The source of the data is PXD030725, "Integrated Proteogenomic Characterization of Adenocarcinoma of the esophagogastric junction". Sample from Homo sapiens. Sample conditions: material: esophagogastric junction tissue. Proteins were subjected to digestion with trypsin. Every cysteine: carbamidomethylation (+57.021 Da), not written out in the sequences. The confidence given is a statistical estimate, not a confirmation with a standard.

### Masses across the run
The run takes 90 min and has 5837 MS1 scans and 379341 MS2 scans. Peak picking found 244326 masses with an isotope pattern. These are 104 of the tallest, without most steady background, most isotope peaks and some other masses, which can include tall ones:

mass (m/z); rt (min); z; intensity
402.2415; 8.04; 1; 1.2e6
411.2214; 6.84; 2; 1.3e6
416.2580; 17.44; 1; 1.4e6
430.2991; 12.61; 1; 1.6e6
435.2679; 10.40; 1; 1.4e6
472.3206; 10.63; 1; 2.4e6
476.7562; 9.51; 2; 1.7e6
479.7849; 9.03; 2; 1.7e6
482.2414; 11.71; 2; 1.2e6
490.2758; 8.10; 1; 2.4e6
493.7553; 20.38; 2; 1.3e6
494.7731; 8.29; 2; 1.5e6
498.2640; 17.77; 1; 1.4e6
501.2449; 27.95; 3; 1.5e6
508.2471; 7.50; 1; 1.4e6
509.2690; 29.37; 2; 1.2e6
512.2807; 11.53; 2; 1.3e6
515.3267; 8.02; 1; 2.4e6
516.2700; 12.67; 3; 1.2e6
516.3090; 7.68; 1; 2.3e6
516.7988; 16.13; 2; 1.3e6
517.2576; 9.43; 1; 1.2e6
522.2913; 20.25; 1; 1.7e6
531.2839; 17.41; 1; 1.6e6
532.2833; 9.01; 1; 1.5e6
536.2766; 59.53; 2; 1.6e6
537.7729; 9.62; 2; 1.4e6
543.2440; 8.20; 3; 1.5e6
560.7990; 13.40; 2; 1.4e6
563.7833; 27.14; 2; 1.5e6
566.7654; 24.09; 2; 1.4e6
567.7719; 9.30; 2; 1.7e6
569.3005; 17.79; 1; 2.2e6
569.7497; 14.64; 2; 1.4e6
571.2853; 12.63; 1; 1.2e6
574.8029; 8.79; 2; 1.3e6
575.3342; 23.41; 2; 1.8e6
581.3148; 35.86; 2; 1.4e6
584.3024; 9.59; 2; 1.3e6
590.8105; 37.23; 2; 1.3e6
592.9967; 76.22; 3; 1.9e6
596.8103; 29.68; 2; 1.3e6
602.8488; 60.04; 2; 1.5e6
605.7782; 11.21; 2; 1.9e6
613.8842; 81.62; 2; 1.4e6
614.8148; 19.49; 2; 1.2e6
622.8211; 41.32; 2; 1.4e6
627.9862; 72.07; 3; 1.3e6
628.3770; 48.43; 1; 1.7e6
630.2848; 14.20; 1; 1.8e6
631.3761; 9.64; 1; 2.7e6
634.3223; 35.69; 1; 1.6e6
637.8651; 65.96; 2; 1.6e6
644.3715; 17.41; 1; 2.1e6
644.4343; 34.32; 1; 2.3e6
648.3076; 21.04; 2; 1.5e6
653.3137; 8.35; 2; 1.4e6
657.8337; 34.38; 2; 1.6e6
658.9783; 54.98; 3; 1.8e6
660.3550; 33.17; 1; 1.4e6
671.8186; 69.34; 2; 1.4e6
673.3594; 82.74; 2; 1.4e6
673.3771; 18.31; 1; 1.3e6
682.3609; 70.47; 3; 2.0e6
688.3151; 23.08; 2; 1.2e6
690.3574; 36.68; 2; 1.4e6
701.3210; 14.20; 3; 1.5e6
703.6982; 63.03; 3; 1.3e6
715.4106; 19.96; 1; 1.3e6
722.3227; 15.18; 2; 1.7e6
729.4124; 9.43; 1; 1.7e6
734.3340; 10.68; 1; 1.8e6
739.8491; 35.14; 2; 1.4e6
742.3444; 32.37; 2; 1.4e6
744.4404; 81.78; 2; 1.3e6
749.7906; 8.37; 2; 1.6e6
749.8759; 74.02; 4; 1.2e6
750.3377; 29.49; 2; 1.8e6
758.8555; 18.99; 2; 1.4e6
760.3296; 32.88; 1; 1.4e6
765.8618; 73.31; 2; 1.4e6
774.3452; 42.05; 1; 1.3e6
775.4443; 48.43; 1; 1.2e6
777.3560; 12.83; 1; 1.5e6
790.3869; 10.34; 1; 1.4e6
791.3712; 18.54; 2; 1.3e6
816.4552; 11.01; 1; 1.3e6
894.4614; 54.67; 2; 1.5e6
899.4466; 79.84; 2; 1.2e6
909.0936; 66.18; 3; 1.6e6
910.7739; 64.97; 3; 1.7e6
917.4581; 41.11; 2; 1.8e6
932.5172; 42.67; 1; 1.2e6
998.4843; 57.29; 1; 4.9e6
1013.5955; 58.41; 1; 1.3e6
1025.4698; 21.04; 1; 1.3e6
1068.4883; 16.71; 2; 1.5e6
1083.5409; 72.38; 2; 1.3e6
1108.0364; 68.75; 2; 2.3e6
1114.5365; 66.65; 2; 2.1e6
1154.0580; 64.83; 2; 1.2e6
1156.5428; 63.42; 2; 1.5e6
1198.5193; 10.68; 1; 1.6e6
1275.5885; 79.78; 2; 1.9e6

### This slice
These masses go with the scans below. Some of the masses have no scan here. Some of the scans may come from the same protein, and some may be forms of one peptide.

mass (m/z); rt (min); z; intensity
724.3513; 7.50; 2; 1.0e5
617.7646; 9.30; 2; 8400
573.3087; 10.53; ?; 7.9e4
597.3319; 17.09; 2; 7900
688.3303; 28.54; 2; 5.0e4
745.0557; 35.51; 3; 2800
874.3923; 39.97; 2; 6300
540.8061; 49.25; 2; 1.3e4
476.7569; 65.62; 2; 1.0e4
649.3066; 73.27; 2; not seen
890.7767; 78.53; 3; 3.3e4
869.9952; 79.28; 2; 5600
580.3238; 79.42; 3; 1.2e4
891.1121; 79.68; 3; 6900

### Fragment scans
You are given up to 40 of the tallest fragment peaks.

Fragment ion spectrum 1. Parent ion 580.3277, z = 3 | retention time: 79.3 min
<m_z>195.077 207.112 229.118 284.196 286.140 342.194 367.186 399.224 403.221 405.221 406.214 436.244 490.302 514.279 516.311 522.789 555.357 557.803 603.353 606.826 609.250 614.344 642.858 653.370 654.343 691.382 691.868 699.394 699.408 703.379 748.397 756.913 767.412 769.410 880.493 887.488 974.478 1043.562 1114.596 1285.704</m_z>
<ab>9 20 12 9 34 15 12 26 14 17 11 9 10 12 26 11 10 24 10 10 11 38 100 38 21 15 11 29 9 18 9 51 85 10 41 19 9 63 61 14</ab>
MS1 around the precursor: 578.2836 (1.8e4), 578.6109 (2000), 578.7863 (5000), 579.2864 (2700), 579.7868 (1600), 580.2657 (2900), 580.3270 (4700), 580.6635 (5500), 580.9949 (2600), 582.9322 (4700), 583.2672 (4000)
Suggested sequence: ILDIGLAYINHLVER, probability 99%
Marked peaks: 229.118 -> internal-LD, 284.196 -> internal-IGL, 286.140 -> internal-DIG, 399.224 -> internal-LDIG, 516.311 -> y4, 557.803 -> y9²⁺, 614.344 -> y10²⁺, 642.858 -> y11²⁺, 653.370 -> y5, 699.394 -> y12²⁺, 748.397 -> y13-NH3²⁺, 756.913 -> y13²⁺, 767.412 -> y6, 880.493 -> y7, 1043.562 -> y8, 1114.596 -> y9

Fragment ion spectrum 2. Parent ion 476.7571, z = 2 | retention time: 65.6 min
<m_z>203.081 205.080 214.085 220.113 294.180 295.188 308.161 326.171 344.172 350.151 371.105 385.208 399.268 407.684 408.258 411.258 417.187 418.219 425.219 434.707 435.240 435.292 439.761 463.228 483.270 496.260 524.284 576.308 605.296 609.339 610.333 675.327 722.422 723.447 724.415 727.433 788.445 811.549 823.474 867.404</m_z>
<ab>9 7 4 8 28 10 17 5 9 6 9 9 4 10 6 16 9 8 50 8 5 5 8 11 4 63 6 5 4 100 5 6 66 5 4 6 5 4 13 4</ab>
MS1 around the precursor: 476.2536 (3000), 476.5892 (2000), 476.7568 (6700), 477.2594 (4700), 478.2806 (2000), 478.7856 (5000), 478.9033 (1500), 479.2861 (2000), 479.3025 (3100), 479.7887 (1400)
Suggested sequence: ETLLAMFK, probability 99%
Marked peaks: 294.180 -> y2, 326.171 -> b3-H2O, 350.151 -> internal-AMF, 425.219 -> y3, 496.260 -> y4, 609.339 -> y5, 722.422 -> y6, 823.474 -> y7

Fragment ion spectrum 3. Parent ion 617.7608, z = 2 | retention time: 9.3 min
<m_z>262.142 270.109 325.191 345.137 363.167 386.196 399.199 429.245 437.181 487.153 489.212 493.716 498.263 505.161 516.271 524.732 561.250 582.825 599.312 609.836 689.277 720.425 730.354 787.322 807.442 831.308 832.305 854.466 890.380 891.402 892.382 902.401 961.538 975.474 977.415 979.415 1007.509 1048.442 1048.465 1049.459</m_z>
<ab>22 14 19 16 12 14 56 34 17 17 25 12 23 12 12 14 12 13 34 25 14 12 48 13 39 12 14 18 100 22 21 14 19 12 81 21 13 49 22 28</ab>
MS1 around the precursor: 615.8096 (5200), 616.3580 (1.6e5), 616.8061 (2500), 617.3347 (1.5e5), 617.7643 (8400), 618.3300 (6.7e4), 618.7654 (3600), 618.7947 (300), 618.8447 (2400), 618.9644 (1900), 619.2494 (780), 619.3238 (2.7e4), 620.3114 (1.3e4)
Suggested sequence: DAASCMTVHDK, probability 99%
Marked peaks: 262.142 -> y2, 345.137 -> b4, 399.199 -> y3, 437.181 -> y7-NH3²⁺, 487.153 -> b5-H2O, 489.212 -> y8²⁺, 498.263 -> y4, 524.732 -> y9²⁺, 599.312 -> y5, 730.354 -> y6, 890.380 -> y7, 977.415 -> y8, 1048.465 -> y9, 1049.459 -> y9 isotope

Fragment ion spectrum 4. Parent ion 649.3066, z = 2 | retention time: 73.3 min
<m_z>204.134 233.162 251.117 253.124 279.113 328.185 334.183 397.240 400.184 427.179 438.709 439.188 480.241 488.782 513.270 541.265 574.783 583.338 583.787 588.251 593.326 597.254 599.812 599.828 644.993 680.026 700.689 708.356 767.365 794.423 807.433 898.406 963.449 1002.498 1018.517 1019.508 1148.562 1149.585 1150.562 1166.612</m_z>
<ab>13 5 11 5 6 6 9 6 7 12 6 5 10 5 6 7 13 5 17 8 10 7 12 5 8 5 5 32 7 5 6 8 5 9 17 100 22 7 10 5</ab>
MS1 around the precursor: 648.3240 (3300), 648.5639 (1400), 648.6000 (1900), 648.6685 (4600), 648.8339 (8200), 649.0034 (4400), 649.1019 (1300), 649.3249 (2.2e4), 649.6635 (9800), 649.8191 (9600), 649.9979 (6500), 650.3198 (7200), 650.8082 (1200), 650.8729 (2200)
Suggested sequence: MFEEKASSPSGK, probability 90%
Marked peaks: 204.134 -> y2, 251.117 -> a2, 279.113 -> b2, 574.783 -> y11-H2O²⁺, 583.787 -> y11²⁺, 1019.508 -> y10, 1148.562 -> y11-H2O

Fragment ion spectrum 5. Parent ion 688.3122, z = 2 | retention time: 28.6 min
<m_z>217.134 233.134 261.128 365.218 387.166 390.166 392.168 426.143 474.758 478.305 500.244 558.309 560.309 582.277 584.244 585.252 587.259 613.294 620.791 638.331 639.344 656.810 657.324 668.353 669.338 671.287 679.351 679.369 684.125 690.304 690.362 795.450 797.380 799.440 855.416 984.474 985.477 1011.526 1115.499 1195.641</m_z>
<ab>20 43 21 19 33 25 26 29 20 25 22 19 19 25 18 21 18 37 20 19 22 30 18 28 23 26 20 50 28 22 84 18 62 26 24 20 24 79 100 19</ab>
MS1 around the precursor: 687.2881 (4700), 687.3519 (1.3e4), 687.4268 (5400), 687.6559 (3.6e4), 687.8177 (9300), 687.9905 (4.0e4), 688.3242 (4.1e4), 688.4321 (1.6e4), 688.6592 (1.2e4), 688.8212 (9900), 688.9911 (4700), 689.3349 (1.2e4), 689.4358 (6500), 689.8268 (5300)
Suggested sequence: M(+15.99)IMEELHDVDK, probability 90%
Marked peaks: 233.134 -> a2, 261.128 -> b2, 392.168 -> b3, 613.294 -> y5, 855.416 -> y7, 984.474 -> y8, 985.477 -> y8 isotope, 1115.499 -> y9

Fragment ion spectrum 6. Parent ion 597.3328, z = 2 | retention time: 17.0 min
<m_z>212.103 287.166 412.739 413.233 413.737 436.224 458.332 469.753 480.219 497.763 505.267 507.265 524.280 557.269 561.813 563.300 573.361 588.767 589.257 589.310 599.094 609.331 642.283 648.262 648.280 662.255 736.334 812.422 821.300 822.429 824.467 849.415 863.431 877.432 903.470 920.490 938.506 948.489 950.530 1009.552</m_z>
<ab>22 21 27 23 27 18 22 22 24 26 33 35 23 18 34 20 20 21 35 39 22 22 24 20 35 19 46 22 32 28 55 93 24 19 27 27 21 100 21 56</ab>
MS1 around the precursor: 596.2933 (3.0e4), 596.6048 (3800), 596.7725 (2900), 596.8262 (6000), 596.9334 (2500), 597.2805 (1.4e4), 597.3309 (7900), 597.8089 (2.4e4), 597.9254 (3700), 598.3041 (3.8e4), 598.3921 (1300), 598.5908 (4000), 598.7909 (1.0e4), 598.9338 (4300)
Suggested sequence: ALANHNDLVVK, probability 99%
Marked peaks: 412.739 -> y7²⁺, 458.332 -> y4, 469.753 -> y8²⁺, 480.219 -> internal-HNDL, 505.267 -> y9²⁺, 507.265 -> b5, 524.280 -> b10²⁺, 561.813 -> y10²⁺, 573.361 -> y5, 736.334 -> b7, 824.467 -> y7, 849.415 -> b8, 920.490 -> y8-H2O, 938.506 -> y8, 948.489 -> b9, 1009.552 -> y9

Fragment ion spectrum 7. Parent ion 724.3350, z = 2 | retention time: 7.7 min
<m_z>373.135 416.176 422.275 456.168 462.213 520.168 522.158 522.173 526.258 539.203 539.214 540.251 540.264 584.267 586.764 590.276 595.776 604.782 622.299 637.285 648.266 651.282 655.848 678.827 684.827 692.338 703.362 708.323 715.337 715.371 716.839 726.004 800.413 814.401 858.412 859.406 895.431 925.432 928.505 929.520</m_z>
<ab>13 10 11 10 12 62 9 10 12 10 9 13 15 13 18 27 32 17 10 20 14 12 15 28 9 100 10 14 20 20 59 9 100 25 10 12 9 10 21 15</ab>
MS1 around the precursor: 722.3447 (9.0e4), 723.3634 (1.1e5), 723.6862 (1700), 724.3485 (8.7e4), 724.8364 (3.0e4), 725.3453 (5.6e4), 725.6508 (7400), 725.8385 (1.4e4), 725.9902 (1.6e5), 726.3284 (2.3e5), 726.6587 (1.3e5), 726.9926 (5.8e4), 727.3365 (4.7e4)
Suggested sequence: M(+15.99)GGEEKPIGAGEEK, probability 99%
Marked peaks: 373.135 -> internal-GGEE, 456.168 -> b5-CH4SO, 462.213 -> y4, 520.168 -> b5, 584.267 -> b6-CH4SO, 586.764 -> b12²⁺, 590.276 -> y6, 648.266 -> b6, 651.282 -> b13²⁺, 692.338 -> precursor-CH4SO²⁺, 703.362 -> y7, 715.337 -> precursor-H2O²⁺, 800.413 -> y8, 858.412 -> b8, 928.505 -> y9

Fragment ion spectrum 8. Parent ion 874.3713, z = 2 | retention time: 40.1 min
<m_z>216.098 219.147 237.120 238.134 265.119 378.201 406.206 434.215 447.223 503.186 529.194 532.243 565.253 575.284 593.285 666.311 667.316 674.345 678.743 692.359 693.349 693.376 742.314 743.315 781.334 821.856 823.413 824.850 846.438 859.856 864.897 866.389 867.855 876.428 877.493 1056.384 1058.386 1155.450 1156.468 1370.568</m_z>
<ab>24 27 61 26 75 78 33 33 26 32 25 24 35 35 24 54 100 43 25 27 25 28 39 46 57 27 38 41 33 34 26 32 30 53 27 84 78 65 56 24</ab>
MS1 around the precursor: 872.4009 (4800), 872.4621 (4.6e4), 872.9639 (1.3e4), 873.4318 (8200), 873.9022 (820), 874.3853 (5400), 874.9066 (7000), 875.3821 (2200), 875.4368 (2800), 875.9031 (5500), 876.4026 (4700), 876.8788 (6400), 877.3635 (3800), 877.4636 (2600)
Suggested sequence: TYISQVCDDTMVCR, probability 99%
Marked peaks: 216.098 -> internal-SQ, 237.120 -> a2, 265.119 -> b2, 378.201 -> b3, 434.215 -> y3, 447.223 -> b4-H2O, 503.186 -> internal-QVCD, 565.253 -> y4, 575.284 -> b5-H2O, 593.285 -> b5, 666.311 -> y5, 674.345 -> b6-H2O, 692.359 -> b6, 742.314 -> y12²⁺, 781.334 -> y6, 1056.384 -> y8, 1155.450 -> y9, 1370.568 -> y11

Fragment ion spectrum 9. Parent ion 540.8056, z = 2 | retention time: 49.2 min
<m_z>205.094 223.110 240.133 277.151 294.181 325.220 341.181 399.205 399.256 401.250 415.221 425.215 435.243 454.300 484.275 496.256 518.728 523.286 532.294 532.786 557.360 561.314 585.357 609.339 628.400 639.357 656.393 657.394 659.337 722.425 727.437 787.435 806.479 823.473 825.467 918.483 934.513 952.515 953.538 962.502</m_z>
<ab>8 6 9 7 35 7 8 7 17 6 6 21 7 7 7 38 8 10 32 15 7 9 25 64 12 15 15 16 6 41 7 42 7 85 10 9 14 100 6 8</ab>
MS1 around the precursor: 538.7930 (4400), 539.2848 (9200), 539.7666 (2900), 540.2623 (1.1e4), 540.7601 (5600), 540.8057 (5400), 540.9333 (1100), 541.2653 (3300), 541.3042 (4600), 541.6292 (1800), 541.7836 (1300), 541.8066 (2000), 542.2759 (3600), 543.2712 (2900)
Compared with scan 2, the neutral mass is about 128.10 Da heavier. Shared peaks include that scan's y2, y3, y4, y5, y6 and y7.
Suggested sequence: KETLLAMFK, probability 99%
Marked peaks: 240.133 -> b2-H2O, 277.151 -> y2-NH3, 294.181 -> y2, 341.181 -> b3-H2O, 399.256 -> internal-TLLA, 425.215 -> y3, 496.256 -> y4, 532.294 -> precursor-NH3²⁺, 557.360 -> a5, 585.357 -> b5, 609.339 -> y5, 628.400 -> a6, 656.393 -> b6, 722.425 -> y6, 787.435 -> b7, 823.473 -> y7, 934.513 -> b8, 952.515 -> y8

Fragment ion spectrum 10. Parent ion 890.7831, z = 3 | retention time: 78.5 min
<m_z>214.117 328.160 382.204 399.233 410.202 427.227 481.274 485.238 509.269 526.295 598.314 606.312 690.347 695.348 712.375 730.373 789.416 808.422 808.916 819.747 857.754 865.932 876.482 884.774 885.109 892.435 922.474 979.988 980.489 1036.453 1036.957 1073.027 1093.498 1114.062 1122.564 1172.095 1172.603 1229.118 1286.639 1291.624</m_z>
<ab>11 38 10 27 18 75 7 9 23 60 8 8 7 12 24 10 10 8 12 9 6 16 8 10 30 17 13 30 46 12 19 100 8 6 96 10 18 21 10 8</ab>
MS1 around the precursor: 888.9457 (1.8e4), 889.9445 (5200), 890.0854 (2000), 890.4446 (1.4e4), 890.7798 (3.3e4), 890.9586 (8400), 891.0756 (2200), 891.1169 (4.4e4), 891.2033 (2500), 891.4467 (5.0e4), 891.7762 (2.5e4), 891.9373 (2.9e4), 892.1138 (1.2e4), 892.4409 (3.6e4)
Suggested sequence: VNNVVWDLDRPLEEDCTLELLK, probability 90%
Marked peaks: 214.117 -> b2, 328.160 -> b3, 399.233 -> a4, 410.202 -> b4-NH3, 427.227 -> b4, 509.269 -> b5-NH3, 526.295 -> b5, 606.312 -> b10²⁺, 695.348 -> b6-NH3, 712.375 -> b6, 730.373 -> y12²⁺, 808.422 -> y13²⁺, 819.747 -> y20³⁺, 865.932 -> y14²⁺, 876.482 -> y7, 884.774 -> precursor-H2O³⁺, 885.109 -> precursor-NH3³⁺, 922.474 -> y15²⁺, 979.988 -> y16²⁺, 980.489 -> y16²⁺ isotope, 1073.027 -> y17²⁺, 1122.564 -> y18²⁺, 1172.095 -> y19²⁺, 1172.603 -> y19²⁺ isotope, 1229.118 -> y20²⁺

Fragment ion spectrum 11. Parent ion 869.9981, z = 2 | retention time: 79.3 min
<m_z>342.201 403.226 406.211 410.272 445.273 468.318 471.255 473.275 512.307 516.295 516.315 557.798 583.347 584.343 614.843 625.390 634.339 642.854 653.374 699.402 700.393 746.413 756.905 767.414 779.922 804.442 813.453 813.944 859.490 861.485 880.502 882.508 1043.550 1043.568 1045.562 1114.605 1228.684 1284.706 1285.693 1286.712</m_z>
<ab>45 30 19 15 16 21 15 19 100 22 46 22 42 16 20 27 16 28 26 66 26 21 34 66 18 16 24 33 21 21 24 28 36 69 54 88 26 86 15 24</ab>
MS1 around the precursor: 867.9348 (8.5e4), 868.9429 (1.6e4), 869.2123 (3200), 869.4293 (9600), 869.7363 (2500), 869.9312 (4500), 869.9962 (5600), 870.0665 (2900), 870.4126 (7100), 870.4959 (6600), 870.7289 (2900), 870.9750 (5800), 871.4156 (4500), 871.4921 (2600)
Same neutral mass as scan 1, at another charge and at about the same time. The peaks in common include scan 1's y6, y7, y8, y9, y9²⁺, y11²⁺, y12²⁺ and y13²⁺.
Suggested sequence: ILDIGLAYINHLVER, probability 99%
Marked peaks: 342.201 -> b3, 403.226 -> y3, 512.307 -> b5, 516.315 -> y4, 557.798 -> y9²⁺, 625.390 -> b6, 634.339 -> y11-NH3²⁺, 642.854 -> y11²⁺, 653.374 -> y5, 699.402 -> y12²⁺, 756.905 -> y13²⁺, 767.414 -> y6, 804.442 -> y14-H2O²⁺, 813.453 -> y14²⁺, 859.490 -> b8, 861.485 -> precursor-NH3²⁺, 880.502 -> y7, 1043.568 -> y8, 1114.605 -> y9, 1284.706 -> y11

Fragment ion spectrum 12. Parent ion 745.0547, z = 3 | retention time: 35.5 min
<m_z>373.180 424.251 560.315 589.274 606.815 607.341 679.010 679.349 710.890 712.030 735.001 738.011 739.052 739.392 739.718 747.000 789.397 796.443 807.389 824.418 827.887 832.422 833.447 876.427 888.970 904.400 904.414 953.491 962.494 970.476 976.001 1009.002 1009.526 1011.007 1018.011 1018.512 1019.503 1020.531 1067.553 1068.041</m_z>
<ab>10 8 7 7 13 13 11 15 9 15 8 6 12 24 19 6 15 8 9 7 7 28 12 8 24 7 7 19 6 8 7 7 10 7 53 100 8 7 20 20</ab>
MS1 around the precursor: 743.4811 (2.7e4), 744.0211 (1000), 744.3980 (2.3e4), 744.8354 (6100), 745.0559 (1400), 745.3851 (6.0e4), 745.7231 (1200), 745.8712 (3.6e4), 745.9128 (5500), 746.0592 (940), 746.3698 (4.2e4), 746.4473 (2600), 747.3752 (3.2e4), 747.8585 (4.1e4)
Suggested sequence: VVEELEDRPELQHVYLHK, probability 90%
Marked peaks: 560.315 -> y4, 679.010 -> y16³⁺, 679.349 -> y16³⁺ isotope, 712.030 -> y17³⁺, 739.052 -> precursor-H2O³⁺, 739.392 -> precursor-H2O³⁺ isotope, 796.443 -> y6, 832.422 -> y13²⁺, 888.970 -> y14²⁺, 953.491 -> y15²⁺, 970.476 -> b8, 1009.002 -> y16-H2O²⁺, 1018.011 -> y16²⁺, 1018.512 -> y16²⁺ isotope

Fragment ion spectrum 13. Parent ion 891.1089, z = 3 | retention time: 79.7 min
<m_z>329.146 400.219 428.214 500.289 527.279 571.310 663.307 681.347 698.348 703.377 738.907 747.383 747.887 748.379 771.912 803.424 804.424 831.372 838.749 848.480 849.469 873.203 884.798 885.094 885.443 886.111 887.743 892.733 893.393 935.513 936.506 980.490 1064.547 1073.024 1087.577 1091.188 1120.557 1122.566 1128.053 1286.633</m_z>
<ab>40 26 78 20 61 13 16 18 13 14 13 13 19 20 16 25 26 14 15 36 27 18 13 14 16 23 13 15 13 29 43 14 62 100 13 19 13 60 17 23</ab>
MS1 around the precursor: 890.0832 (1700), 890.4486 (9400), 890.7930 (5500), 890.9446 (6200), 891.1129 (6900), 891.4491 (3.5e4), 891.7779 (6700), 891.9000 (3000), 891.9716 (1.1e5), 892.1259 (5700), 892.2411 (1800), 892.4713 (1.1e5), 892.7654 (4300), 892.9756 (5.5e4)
Suggested sequence: VN(+0.98)NVVWDLDRPLEEDCTLELLK, probability 35% / VNN(+0.98)VVWDLDRPLEEDCTLELLK, probability 20%
Localization is not certain.
Marked peaks (first sequence): 329.146 -> b3, 400.219 -> a4, 428.214 -> b4, 527.279 -> b5, 885.443 -> precursor-NH3³⁺, 1073.024 -> y17²⁺, 1120.557 -> y9, 1122.566 -> y18²⁺, 1286.633 -> y21²⁺

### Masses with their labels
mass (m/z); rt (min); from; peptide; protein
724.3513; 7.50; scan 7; M(+15.99)GGEEKPIGAGEEK; TARS1
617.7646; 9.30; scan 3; DAASCMTVHDK; VPS41
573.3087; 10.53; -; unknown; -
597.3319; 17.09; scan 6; ALANHNDLVVK; ARMCX1
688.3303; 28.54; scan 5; M(+15.99)IMEELHDVDK; VPS41
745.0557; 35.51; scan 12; VVEELEDRPELQHVYLHK; VPS41
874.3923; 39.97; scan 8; TYISQVCDDTMVCR; ARMCX1
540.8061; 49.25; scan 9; KETLLAMFK; TARS1
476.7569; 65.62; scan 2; ETLLAMFK; TARS1
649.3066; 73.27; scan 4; MFEEKASSPSGK; TARS1
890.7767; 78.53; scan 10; VNNVVWDLDRPLEEDCTLELLK; TARS1
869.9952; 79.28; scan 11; ILDIGLAYINHLVER; VPS41
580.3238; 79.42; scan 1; ILDIGLAYINHLVER; VPS41
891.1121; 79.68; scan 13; VN(+0.98)NVVWDLDRPLEEDCTLELLK (only a guess); TARS1, if the peptide is right

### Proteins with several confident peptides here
- Scans 1, 3, 5, 11 and 12: 4 peptides of Vacuolar protein sorting-associated protein 41 homolog (VPS41, P49754). These scans cover residues 46-56, 394-408, 583-600 and 672-682 of its 854 residues.
- Scans 2, 4, 7, 9 and 10: 5 peptides of Threonine--tRNA ligase 1, cytoplasmic (TARS1, P26639). These scans cover residues 1-26, 122-143 and 223-231 of its 723 residues. Scan 13 may belong here too.
- Scans 6 and 8: 2 peptides of Armadillo repeat-containing X-linked protein 1 (ARMCX1, Q9P291). These scans cover residues 286-299 and 433-443 of its 453 residues.